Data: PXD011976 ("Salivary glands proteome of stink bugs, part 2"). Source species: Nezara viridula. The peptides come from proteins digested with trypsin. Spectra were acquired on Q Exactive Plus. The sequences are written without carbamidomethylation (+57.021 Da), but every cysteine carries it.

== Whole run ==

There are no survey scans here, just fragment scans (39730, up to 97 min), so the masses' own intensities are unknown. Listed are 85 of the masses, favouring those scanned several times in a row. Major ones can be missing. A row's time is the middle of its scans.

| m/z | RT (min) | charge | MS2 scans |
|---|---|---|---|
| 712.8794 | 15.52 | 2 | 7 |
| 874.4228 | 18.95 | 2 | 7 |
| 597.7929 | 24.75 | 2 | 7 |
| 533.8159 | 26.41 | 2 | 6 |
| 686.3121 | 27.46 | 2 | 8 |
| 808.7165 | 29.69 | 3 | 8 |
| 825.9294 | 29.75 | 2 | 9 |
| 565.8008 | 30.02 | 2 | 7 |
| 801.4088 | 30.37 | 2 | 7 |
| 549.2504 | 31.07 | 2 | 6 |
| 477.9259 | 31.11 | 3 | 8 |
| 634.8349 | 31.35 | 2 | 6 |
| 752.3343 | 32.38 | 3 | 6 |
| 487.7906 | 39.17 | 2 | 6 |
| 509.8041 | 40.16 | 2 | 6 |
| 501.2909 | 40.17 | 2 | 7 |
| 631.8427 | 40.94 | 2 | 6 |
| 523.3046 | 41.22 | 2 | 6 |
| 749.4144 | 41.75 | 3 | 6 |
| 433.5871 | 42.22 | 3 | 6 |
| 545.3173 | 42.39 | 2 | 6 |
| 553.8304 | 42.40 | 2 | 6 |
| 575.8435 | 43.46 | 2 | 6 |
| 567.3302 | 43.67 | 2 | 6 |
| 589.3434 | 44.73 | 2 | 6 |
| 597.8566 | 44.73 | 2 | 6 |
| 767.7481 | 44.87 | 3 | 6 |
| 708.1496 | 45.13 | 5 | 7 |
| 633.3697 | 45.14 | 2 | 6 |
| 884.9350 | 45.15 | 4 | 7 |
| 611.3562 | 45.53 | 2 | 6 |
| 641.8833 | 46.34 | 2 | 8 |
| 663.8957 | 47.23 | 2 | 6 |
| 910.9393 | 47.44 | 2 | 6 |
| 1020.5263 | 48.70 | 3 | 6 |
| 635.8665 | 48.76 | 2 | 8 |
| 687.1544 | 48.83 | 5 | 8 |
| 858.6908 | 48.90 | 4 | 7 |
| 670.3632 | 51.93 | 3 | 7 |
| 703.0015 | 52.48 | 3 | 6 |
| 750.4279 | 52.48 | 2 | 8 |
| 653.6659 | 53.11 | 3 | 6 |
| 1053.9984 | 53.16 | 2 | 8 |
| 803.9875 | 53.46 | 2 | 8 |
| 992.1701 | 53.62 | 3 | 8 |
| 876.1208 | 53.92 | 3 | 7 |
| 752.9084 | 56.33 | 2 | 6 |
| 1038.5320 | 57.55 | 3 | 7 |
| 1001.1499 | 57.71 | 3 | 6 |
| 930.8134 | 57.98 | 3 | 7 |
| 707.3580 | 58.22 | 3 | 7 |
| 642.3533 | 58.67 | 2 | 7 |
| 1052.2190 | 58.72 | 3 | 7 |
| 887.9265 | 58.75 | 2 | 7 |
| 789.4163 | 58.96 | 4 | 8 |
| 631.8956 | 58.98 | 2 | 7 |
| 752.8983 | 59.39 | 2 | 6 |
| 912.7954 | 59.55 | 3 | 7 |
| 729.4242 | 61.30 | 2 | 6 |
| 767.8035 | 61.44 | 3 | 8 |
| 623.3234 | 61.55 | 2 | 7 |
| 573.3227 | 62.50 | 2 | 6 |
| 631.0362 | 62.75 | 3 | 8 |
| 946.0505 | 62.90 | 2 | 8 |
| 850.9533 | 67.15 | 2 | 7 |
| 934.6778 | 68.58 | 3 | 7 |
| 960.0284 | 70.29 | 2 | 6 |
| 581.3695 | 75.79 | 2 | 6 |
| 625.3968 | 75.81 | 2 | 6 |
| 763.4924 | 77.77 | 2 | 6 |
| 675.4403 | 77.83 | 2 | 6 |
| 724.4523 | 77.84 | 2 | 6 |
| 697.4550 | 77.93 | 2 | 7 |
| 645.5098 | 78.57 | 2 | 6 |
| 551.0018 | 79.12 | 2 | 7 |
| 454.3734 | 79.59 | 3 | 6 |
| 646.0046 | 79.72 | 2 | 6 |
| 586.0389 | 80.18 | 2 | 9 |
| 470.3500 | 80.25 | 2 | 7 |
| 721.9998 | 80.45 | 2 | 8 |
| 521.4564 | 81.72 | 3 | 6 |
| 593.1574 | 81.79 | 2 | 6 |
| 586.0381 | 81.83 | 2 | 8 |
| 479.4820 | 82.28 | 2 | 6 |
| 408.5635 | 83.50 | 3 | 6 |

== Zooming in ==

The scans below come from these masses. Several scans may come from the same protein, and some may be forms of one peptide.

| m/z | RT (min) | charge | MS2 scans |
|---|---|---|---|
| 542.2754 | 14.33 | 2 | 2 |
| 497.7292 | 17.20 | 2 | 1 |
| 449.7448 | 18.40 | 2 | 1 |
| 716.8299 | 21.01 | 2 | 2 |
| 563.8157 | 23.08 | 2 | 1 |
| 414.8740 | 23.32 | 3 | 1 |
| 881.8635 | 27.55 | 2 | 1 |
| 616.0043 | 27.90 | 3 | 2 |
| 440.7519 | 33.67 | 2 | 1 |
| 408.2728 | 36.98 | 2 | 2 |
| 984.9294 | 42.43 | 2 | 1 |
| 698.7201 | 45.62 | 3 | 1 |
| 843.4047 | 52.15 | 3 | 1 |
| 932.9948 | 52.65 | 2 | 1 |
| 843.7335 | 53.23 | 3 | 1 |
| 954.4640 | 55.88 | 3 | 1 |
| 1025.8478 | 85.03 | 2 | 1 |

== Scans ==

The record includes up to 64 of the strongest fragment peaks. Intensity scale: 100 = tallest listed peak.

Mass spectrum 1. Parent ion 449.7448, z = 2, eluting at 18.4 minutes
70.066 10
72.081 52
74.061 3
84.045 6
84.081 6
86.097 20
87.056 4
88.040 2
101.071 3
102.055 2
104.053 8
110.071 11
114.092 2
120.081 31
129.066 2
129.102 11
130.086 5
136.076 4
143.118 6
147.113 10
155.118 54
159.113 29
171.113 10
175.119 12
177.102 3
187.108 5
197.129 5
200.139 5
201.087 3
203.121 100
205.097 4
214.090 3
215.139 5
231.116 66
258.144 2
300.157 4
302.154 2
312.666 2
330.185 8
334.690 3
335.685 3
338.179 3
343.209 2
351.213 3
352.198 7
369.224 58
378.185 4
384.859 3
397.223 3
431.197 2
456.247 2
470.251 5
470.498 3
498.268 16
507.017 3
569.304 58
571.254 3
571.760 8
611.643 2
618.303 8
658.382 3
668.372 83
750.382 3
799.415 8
Best match: VMVAEPPR (0.99)
Source protein: RRM domain-containing protein (NEZAVI_LOCUS5949, A0A9P0H5C6)
Fragment annotation: 70.066 is imm(P); 72.081 is imm(V); 84.045 is imm(E-H2O); 102.055 is imm(E); 104.053 is imm(M); 143.118 is internal VA-CO; 171.113 is internal VA; 175.119 is y1; 201.087 is internal AE; 203.121 is a2; 231.116 is b2; 300.157 is internal VAE; 302.154 is internal MVA; 330.185 is b3; 334.690 is y6^2+; 351.213 is y3-H2O; 352.198 is y3-NH3; 369.224 is y3; 431.197 is internal MVAE; 498.268 is y4; 569.304 is y5; 668.372 is y6; 799.415 is y7

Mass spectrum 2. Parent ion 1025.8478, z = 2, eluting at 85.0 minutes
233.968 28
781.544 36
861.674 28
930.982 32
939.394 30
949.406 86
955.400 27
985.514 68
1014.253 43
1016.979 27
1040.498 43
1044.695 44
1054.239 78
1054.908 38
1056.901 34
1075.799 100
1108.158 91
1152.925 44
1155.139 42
Best match: unidentified

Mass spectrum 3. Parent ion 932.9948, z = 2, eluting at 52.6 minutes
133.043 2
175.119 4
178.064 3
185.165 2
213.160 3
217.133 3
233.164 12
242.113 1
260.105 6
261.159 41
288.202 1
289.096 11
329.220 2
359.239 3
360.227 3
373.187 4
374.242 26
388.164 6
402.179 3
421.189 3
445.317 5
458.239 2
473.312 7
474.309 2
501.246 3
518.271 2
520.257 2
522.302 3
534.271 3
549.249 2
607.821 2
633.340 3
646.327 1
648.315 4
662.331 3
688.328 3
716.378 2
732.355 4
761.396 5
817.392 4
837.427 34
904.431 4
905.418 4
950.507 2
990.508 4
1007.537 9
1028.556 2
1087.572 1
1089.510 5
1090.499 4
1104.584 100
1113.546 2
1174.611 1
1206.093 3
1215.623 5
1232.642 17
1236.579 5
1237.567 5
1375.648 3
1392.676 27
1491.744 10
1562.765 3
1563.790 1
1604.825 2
Best match: LFIVCQPGLPSMYALR (0.99)
Source protein: RRM domain-containing protein (NEZAVI_LOCUS5949, A0A9P0H5C6)
Fragment annotation: 133.043 is imm(C(cam)); 175.119 is y1; 185.165 is internal IV-CO; 213.160 is internal IV; 233.164 is a2; 260.105 is internal VC; 261.159 is b2; 288.202 is y2; 289.096 is internal CQ; 359.239 is y3; 360.227 is internal FIV; 373.187 is internal IVC; 374.242 is b3; 388.164 is internal VCQ; 445.317 is a4; 473.312 is b4; 501.246 is internal IVCQ; 520.257 is internal FIVC; 522.302 is y4; 607.821 is y11-H2O^2+; 633.340 is b5; 688.328 is y12-NH3^2+; 761.396 is b6; 837.427 is y7; 950.507 is y8; 990.508 is y9-NH3; 1007.537 is y9; 1028.556 is b9; 1104.584 is y10; 1215.623 is y11-NH3; 1232.642 is y11; 1375.648 is y12-NH3; 1392.676 is y12; 1491.744 is y13; 1604.825 is y14
Apparently also in the isolation window: SGPFGQIFRPDNFVFGQSGAGNNWAK/3 at m/z 933.45, with 242.113 is b3; 518.271 is y4; 817.392 is y8; 904.431 is y9; 1087.572 is b10; 1089.510 is y11; 1236.579 is y12; 1562.765 is b14

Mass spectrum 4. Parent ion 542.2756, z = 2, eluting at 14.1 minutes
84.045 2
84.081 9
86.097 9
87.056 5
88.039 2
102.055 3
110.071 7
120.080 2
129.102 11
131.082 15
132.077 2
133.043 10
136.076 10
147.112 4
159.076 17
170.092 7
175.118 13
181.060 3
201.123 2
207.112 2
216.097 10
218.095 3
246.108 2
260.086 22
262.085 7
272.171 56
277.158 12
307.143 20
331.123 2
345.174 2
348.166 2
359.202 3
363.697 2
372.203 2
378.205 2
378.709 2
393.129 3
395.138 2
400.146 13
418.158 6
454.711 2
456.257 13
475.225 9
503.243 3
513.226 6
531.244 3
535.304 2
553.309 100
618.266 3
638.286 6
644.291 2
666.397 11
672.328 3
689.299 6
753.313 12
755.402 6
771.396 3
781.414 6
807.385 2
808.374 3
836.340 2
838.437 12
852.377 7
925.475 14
Best match: SASGDLPPPSR (0.99)
Source protein: RRM domain-containing protein (NEZAVI_LOCUS5949, A0A9P0H5C6)
Fragment annotation: 86.097 is imm(L/I); 88.039 is imm(D); 131.082 is a2; 159.076 is b2; 175.118 is y1; 216.097 is internal ASG; 246.108 is b3; 260.086 is internal SGD; 277.158 is y5^2+; 331.123 is internal ASGD; 359.202 is y3; 400.146 is b5-H2O; 418.158 is b5; 456.257 is y4; 503.243 is a6; 513.226 is b6-H2O; 531.244 is b6; 535.304 is y5-H2O; 553.309 is y5; 666.397 is y6; 781.414 is y7; 838.437 is y8; 925.475 is y9

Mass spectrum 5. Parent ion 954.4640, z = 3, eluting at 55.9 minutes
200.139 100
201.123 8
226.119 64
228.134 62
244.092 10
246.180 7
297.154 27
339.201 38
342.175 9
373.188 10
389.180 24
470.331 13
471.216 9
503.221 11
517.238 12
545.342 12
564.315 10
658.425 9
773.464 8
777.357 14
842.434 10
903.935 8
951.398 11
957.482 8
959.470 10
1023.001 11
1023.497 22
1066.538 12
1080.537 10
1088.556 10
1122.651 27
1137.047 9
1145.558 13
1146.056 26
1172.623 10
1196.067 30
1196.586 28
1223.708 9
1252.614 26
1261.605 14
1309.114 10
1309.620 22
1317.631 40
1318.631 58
Best match: NLNETDLQQAFDHYGNVEDIWIVK (0.90)
Source protein: RRM domain-containing protein (NEZAVI_LOCUS5949, A0A9P0H5C6)
Fragment annotation: 200.139 is a2; 228.134 is b2; 246.180 is y2; 342.175 is b3; 471.216 is b4; 545.342 is y4; 658.425 is y5; 773.464 is y6; 1023.001 is y17-NH3^2+; 1023.497 is y17-NH3^2+ isotope; 1137.047 is y19-NH3^2+; 1145.558 is y19^2+; 1146.056 is y19^2+ isotope; 1172.623 is y10; 1196.067 is y20^2+; 1309.114 is y22-NH3^2+; 1309.620 is y22-NH3^2+ isotope; 1317.631 is y22^2+

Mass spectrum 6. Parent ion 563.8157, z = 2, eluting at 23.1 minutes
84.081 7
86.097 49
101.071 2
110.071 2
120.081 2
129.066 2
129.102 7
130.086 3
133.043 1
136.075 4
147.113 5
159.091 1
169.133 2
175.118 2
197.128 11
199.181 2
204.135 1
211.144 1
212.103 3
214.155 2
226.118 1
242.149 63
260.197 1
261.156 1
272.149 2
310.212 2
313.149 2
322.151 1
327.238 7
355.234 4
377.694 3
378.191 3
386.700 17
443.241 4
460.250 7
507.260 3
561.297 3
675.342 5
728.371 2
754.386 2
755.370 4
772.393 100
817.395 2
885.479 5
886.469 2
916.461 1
Best match: GALLPNTPTSR (0.99)
Source protein: RRM domain-containing protein (NEZAVI_LOCUS5949, A0A9P0H5C6)
Fragment annotation: 86.097 is imm(L/I); 101.071 is a2; 129.066 is b2; 175.118 is y1; 211.144 is internal LP; 212.103 is internal PN; 214.155 is a3; 242.149 is b3; 272.149 is y5-H2O^2+; 313.149 is internal PNT; 327.238 is a4; 355.234 is b4; 377.694 is y7-H2O^2+; 378.191 is y7-NH3^2+; 386.700 is y7^2+; 443.241 is y8^2+; 460.250 is y4; 561.297 is y5; 675.342 is y6; 754.386 is y7-H2O; 755.370 is y7-NH3; 772.393 is y7; 885.479 is y8

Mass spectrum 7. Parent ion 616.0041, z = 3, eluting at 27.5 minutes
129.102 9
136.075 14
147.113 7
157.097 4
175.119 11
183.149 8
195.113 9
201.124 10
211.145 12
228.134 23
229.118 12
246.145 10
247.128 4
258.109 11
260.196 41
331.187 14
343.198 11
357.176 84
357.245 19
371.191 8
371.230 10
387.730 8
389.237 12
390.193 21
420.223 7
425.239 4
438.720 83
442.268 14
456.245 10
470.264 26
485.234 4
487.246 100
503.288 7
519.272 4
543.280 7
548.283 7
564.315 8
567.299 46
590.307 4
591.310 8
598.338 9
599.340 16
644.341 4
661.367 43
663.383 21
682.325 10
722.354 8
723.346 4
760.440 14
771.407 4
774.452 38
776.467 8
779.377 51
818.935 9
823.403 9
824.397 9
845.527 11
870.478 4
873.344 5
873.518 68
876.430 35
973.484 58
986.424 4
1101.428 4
Best match: LPPPQQLVPPPDGPTHR (0.98)
Source protein: RRM domain-containing protein (NEZAVI_LOCUS5949, A0A9P0H5C6)
Fragment annotation: 175.119 is y1; 183.149 is a2; 195.113 is internal PP; 211.145 is b2; 247.128 is y4-NH3^2+; 390.193 is y7^2+; 420.223 is internal PPPQ; 438.720 is y8^2+; 487.246 is y9^2+; 548.283 is internal PPPQQ; 564.315 is internal PPQQL; 567.299 is y5; 644.341 is b6-NH3; 661.367 is b6; 663.383 is internal PPQQLV; 682.325 is y6; 774.452 is b7; 779.377 is y7; 845.527 is a8; 873.518 is b8; 876.430 is y8; 973.484 is y9

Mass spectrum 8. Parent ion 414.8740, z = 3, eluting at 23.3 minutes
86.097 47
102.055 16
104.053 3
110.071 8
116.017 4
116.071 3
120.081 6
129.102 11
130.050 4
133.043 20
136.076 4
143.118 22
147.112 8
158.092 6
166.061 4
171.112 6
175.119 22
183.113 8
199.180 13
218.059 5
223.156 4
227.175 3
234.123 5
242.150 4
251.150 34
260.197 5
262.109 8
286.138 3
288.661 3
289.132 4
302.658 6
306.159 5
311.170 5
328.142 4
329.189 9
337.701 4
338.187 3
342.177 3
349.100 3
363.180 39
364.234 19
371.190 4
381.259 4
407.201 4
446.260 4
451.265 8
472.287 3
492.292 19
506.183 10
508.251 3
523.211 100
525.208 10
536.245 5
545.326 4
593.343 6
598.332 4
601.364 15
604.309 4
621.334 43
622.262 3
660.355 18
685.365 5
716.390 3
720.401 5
Best match: LHLQEVCGMR (0.99)
Source protein: RRM domain-containing protein (NEZAVI_LOCUS5949, A0A9P0H5C6)
Fragment annotation: 86.097 is imm(L/I); 102.055 is imm(E); 104.053 is imm(M); 110.071 is imm(H); 133.043 is imm(C(cam)); 158.092 is y1-NH3; 175.119 is y1; 218.059 is internal CG; 223.156 is a2; 242.150 is internal LQ; 251.150 is b2; 262.109 is y4^2+; 289.132 is y2-NH3; 302.658 is b5-NH3^2+; 306.159 is y2; 311.170 is b5^2+; 349.100 is internal CGM; 363.180 is y3; 364.234 is b3; 371.190 is internal LQE; 492.292 is b4; 506.183 is y4-NH3; 508.251 is internal HLQE; 523.211 is y4; 593.343 is a5; 604.309 is b5-NH3; 621.334 is b5; 720.401 is b6
Apparently also in the isolation window: GIDVGEIK/2 at m/z 415.73, with 147.112 is y1; 171.112 is b2; 260.197 is y2; 286.138 is b3; 446.260 is y4; 545.326 is y5; 660.355 is y6

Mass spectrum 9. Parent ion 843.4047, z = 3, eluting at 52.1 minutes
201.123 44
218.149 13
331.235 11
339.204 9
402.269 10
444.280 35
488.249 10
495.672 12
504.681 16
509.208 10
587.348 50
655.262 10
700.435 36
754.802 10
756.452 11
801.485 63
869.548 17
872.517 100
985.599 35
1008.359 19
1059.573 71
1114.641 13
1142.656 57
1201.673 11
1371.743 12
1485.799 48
Best match: MDMNGSGMTTISTSELATLNAALAK (0.90)
Source protein: RRM domain-containing protein (NEZAVI_LOCUS5949, A0A9P0H5C6)
Fragment annotation: 201.123 is y2-NH3; 218.149 is y2; 331.235 is y3; 402.269 is y4; 587.348 is y6; 700.435 is y7; 801.485 is y8; 872.517 is y9; 985.599 is y10; 1008.359 is b10-H2O; 1114.641 is y11; 1201.673 is y12; 1371.743 is y14-H2O; 1485.799 is y15-NH3

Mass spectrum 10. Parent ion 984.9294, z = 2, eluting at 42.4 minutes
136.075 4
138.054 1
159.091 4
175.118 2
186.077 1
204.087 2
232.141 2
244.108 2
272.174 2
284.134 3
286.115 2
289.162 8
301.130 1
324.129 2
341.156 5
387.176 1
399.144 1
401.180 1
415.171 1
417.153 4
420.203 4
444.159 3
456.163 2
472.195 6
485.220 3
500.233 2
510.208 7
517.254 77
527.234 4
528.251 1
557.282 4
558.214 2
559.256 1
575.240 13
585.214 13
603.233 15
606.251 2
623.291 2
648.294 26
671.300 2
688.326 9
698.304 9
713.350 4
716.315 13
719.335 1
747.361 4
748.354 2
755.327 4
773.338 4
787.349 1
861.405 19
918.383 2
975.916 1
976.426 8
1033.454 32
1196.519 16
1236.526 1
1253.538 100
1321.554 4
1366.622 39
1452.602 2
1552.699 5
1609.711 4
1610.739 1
Best match: MGGGGGWIGYGDNVMPMGGR (0.99)
Source protein: RRM domain-containing protein (NEZAVI_LOCUS5949, A0A9P0H5C6)
Fragment annotation: 136.075 is imm(Y); 159.091 is imm(W); 175.118 is y1; 232.141 is y2; 244.108 is internal GW; 289.162 is y3; 301.130 is internal GGW; 399.144 is b6-H2O; 417.153 is b6; 420.203 is y4; 500.233 is y5-NH3; 517.254 is y5; 575.240 is a7; 603.233 is b7; 648.294 is y6; 688.326 is a8; 698.304 is b8-H2O; 716.315 is b8; 747.361 is y7; 755.327 is b9-H2O; 773.338 is b9; 861.405 is y8; 918.383 is b10-H2O; 975.916 is parent-H2O^2+; 976.426 is y9; 1033.454 is y10; 1196.519 is y11; 1253.538 is y12; 1321.554 is b14; 1366.622 is y13; 1452.602 is b15; 1552.699 is y14; 1609.711 is y15

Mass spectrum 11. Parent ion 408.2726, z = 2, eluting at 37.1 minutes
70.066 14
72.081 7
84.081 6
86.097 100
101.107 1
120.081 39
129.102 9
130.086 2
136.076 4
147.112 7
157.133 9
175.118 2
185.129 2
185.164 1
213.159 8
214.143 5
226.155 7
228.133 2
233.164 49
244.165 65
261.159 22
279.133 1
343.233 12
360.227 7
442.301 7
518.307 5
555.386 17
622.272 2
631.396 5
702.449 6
Best match: LFIVVPK (0.99)
Source protein: RRM domain-containing protein (NEZAVI_LOCUS5949, A0A9P0H5C6)
Fragment annotation: 70.066 is imm(P); 72.081 is imm(V); 84.081 is imm(K-NH3); 86.097 is imm(L/I); 101.107 is imm(K); 120.081 is imm(F); 129.102 is y1-H2O; 130.086 is y1-NH3; 147.112 is y1; 185.164 is internal IV-CO; 213.159 is internal IV; 226.155 is y2-H2O; 233.164 is a2; 244.165 is y2; 261.159 is b2; 343.233 is y3; 360.227 is internal FIV; 442.301 is y4; 555.386 is y5; 702.449 is y6

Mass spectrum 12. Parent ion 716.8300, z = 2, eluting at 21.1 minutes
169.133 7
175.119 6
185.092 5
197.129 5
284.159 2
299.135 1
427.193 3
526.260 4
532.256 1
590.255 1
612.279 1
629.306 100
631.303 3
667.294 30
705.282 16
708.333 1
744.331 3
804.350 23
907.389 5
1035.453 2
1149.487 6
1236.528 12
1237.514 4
Best match: VPSGGQYDPPMER (0.99)
Source protein: RRM domain-containing protein (NEZAVI_LOCUS5949, A0A9P0H5C6)
Fragment annotation: 169.133 is a2; 175.119 is y1; 185.092 is internal PS; 197.129 is b2; 284.159 is b3; 299.135 is internal PSGG; 427.193 is internal PSGGQ; 526.260 is b6; 532.256 is y4; 590.255 is internal PSGGQY; 612.279 is y5-NH3; 629.306 is y5; 667.294 is y12^2+; 744.331 is y6; 804.350 is b8; 907.389 is y7; 1035.453 is y8; 1149.487 is y10; 1236.528 is y11

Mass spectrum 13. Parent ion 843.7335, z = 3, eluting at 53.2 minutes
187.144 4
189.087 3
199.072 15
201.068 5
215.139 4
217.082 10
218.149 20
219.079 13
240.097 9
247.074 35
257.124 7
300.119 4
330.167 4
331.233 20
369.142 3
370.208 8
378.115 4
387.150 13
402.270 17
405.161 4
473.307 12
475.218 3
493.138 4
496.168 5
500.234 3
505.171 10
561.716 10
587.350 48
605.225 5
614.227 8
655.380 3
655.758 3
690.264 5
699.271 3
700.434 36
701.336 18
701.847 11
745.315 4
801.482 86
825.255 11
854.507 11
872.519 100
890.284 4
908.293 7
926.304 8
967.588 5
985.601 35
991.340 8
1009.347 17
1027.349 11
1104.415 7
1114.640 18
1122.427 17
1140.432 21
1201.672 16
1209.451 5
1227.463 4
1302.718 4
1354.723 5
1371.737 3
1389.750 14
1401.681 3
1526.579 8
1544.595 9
Compared with scan 9, this peptide measures about 0.99 Da heavier. Recurring here: scan 9's y4, y6, y7, y8, y9, y10, y11 and y12.
Best match: MDMN[Deamidated]GSGMTTISTSELATLNAALAK (0.98)
Source protein: RRM domain-containing protein (NEZAVI_LOCUS5949, A0A9P0H5C6)
Fragment annotation: 187.144 is internal TI-CO; 189.087 is internal ST; 199.072 is internal SE-H2O; 215.139 is internal TI; 217.082 is internal SE; 218.149 is y2; 219.079 is a2; 247.074 is b2; 257.124 is internal NAA; 330.167 is internal SEL; 331.233 is y3; 370.208 is internal LNAA; 378.115 is b3; 402.270 is y4; 405.161 is internal STSE; 473.307 is y5; 493.138 is b4; 587.350 is y6; 700.434 is y7; 801.482 is y8; 825.255 is b8; 854.507 is y9-H2O; 872.519 is y9; 908.293 is b9-H2O; 926.304 is b9; 967.588 is y10-H2O; 985.601 is y10; 1009.347 is b10-H2O; 1027.349 is b10; 1114.640 is y11; 1122.427 is b11-H2O; 1140.432 is b11; 1201.672 is y12; 1209.451 is b12-H2O; 1227.463 is b12; 1302.718 is y13; 1371.737 is y14-H2O; 1389.750 is y14; 1526.579 is b15-H2O; 1544.595 is b15

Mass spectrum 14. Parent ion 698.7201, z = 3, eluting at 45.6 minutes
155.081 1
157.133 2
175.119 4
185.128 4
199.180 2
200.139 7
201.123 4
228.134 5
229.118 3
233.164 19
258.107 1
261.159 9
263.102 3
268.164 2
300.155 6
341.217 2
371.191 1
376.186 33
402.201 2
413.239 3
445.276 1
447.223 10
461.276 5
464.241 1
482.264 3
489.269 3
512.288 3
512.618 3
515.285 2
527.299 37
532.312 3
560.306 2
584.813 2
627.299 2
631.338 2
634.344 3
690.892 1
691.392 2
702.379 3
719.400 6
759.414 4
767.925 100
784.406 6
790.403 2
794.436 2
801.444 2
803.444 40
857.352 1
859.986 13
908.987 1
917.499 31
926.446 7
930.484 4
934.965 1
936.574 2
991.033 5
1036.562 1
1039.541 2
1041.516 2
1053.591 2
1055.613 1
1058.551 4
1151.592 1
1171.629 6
Best match: LFDIAPGLVDIRPQANAQR (0.99)
Source protein: RRM domain-containing protein (NEZAVI_LOCUS5949, A0A9P0H5C6)
Fragment annotation: 155.081 is internal PG; 157.133 is internal IA-CO; 175.119 is y1; 185.128 is internal IA; 201.123 is internal DI-CO; 229.118 is internal DI; 233.164 is a2; 261.159 is b2; 263.102 is internal FD; 268.164 is internal PGL; 300.155 is internal DIA; 376.186 is b3; 447.223 is internal FDIA; 461.276 is a4; 482.264 is internal PGLVD; 489.269 is b4; 527.299 is y9^2+; 532.312 is a5; 560.306 is b5; 584.813 is y10^2+; 634.344 is y11^2+; 690.892 is y12^2+; 691.392 is y12^2+ isotope; 719.400 is y13^2+; 767.925 is y14^2+; 784.406 is y7; 794.436 is y15-H2O^2+; 803.444 is y15^2+; 859.986 is y16^2+; 908.987 is y17-NH3^2+; 917.499 is y17^2+; 991.033 is y18^2+; 1036.562 is y9-NH3; 1053.591 is y9; 1151.592 is y10-NH3

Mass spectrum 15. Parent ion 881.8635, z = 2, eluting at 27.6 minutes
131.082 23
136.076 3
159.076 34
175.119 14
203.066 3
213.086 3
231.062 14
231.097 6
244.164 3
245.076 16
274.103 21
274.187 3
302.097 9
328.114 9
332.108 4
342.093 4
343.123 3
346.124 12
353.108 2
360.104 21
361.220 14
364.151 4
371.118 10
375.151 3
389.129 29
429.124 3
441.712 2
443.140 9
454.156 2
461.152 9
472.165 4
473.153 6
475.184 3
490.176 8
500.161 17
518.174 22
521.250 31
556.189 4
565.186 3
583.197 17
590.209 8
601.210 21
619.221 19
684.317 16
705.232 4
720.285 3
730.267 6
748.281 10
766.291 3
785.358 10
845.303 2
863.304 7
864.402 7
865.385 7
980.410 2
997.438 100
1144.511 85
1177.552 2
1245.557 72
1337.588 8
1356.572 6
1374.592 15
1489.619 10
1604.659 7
Best match: SADDETFDPTYCSVR (0.99)
Source protein: RRM domain-containing protein (NEZAVI_LOCUS5949, A0A9P0H5C6)
Fragment annotation: 131.082 is a2; 136.076 is imm(Y); 159.076 is b2; 175.119 is y1; 203.066 is internal DD-CO; 213.086 is internal DP; 231.062 is internal DD; 231.097 is internal ET; 245.076 is internal DE; 274.103 is b3; 274.187 is y2; 302.097 is internal ADD; 328.114 is internal DET-H2O; 342.093 is internal DDE-H2O; 346.124 is internal DET; 360.104 is internal DDE; 361.220 is y3; 364.151 is internal TFD; 371.118 is b4-H2O; 389.129 is b4; 441.712 is y7^2+; 461.152 is internal DDET; 490.176 is a5; 500.161 is b5-H2O; 518.174 is b5; 521.250 is y4; 601.210 is b6-H2O; 619.221 is b6; 684.317 is y5; 748.281 is b7-H2O; 766.291 is b7; 785.358 is y6; 863.304 is b8-H2O; 864.402 is y7-H2O; 865.385 is y7-NH3; 980.410 is y8-NH3; 997.438 is y8; 1144.511 is y9; 1245.557 is y10; 1356.572 is y11-H2O; 1374.592 is y11; 1489.619 is y12; 1604.659 is y13

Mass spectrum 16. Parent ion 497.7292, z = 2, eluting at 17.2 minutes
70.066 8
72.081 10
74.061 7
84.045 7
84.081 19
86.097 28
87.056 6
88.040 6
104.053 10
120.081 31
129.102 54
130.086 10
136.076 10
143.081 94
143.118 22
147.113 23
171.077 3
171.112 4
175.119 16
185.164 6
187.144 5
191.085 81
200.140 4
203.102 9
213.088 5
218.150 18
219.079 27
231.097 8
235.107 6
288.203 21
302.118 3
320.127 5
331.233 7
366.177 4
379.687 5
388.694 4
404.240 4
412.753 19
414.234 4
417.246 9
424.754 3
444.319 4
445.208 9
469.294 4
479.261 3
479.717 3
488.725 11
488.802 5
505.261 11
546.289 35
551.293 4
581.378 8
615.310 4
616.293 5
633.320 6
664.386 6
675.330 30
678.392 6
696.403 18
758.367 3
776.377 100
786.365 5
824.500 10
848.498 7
Best match: SMTEEELR (0.99)
Source protein: RRM domain-containing protein (NEZAVI_LOCUS5949, A0A9P0H5C6)
Fragment annotation: 74.061 is imm(T); 84.045 is imm(E-H2O); 86.097 is imm(L/I); 104.053 is imm(M); 175.119 is y1; 191.085 is a2; 203.102 is internal TE-CO; 213.088 is internal TE-H2O; 219.079 is b2; 231.097 is internal TE; 288.203 is y2; 302.118 is b3-H2O; 320.127 is b3; 379.687 is y6-H2O^2+; 388.694 is y6^2+; 417.246 is y3; 445.208 is y7-H2O^2+; 488.725 is parent-H2O^2+; 546.289 is y4; 675.330 is y5; 758.367 is y6-H2O; 776.377 is y6
Apparently also in the isolation window: GLKDHLLAK/2 at m/z 497.81, with 147.113 is y1; 171.112 is b2; 218.150 is y2; 331.233 is y3; 414.234 is b4; 444.319 is y4; 551.293 is b5; 581.378 is y5; 696.403 is y6; 824.500 is y7; 848.498 is b8

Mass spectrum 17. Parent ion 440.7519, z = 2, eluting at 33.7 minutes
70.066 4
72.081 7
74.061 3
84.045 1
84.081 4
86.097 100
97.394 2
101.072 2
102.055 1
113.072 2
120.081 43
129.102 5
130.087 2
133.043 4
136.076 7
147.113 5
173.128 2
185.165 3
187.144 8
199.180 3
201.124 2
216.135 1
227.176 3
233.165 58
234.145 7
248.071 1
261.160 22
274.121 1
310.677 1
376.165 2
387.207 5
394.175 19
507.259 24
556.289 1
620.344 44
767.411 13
Best match: LFILCSK (0.99)
Source protein: RRM domain-containing protein (NEZAVI_LOCUS5949, A0A9P0H5C6)
Fragment annotation: 84.081 is imm(K-NH3); 86.097 is imm(L/I); 120.081 is imm(F); 129.102 is y1-H2O; 130.087 is y1-NH3; 133.043 is imm(C(cam)); 147.113 is y1; 199.180 is internal IL-CO; 216.135 is y2-H2O; 227.176 is internal IL; 233.165 is a2; 234.145 is y2; 248.071 is internal CS; 261.160 is b2; 274.121 is internal LC; 310.677 is y5^2+; 376.165 is y3-H2O; 387.207 is internal ILC; 394.175 is y3; 507.259 is y4; 620.344 is y5; 767.411 is y6

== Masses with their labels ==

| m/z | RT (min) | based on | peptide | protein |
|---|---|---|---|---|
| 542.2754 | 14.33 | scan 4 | SASGDLPPPSR | RRM domain-containing protein (A0A9P0H5C6) |
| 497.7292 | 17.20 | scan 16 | SMTEEELR | RRM domain-containing protein (A0A9P0H5C6) |
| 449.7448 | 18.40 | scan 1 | VMVAEPPR | RRM domain-containing protein (A0A9P0H5C6) |
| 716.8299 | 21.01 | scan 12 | VPSGGQYDPPMER | RRM domain-containing protein (A0A9P0H5C6) |
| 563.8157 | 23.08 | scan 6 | GALLPNTPTSR | RRM domain-containing protein (A0A9P0H5C6) |
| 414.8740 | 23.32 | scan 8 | LHLQEVCGMR | RRM domain-containing protein (A0A9P0H5C6) |
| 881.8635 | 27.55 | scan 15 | SADDETFDPTYCSVR | RRM domain-containing protein (A0A9P0H5C6) |
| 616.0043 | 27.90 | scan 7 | LPPPQQLVPPPDGPTHR | RRM domain-containing protein (A0A9P0H5C6) |
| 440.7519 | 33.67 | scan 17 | LFILCSK | RRM domain-containing protein (A0A9P0H5C6) |
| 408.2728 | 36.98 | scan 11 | LFIVVPK | RRM domain-containing protein (A0A9P0H5C6) |
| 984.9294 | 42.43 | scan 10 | MGGGGGWIGYGDNVMPMGGR | RRM domain-containing protein (A0A9P0H5C6) |
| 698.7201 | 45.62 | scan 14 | LFDIAPGLVDIRPQANAQR | RRM domain-containing protein (A0A9P0H5C6) |
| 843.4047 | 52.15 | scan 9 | MDMNGSGMTTISTSELATLNAALAK | RRM domain-containing protein (A0A9P0H5C6) |
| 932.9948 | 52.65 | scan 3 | LFIVCQPGLPSMYALR | RRM domain-containing protein (A0A9P0H5C6) |
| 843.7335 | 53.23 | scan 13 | MDMN[Deamidated]GSGMTTISTSELATLNAALAK | RRM domain-containing protein (A0A9P0H5C6) |
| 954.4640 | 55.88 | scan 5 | NLNETDLQQAFDHYGNVEDIWIVK | RRM domain-containing protein (A0A9P0H5C6) |
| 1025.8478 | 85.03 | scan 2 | unassigned | - |

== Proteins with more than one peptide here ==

- Scans 1, 3, 4, 5, 6, 7, 8, 9, 10, 11, 12, 13, 14, 15, 16 and 17: 15 peptides of RRM domain-containing protein (NEZAVI_LOCUS5949, A0A9P0H5C6). These scans cover residues 13-43, 107-121, 181-213, 240-258, 299-345, 362-409, 447-456 and 459-466 of its 486 residues.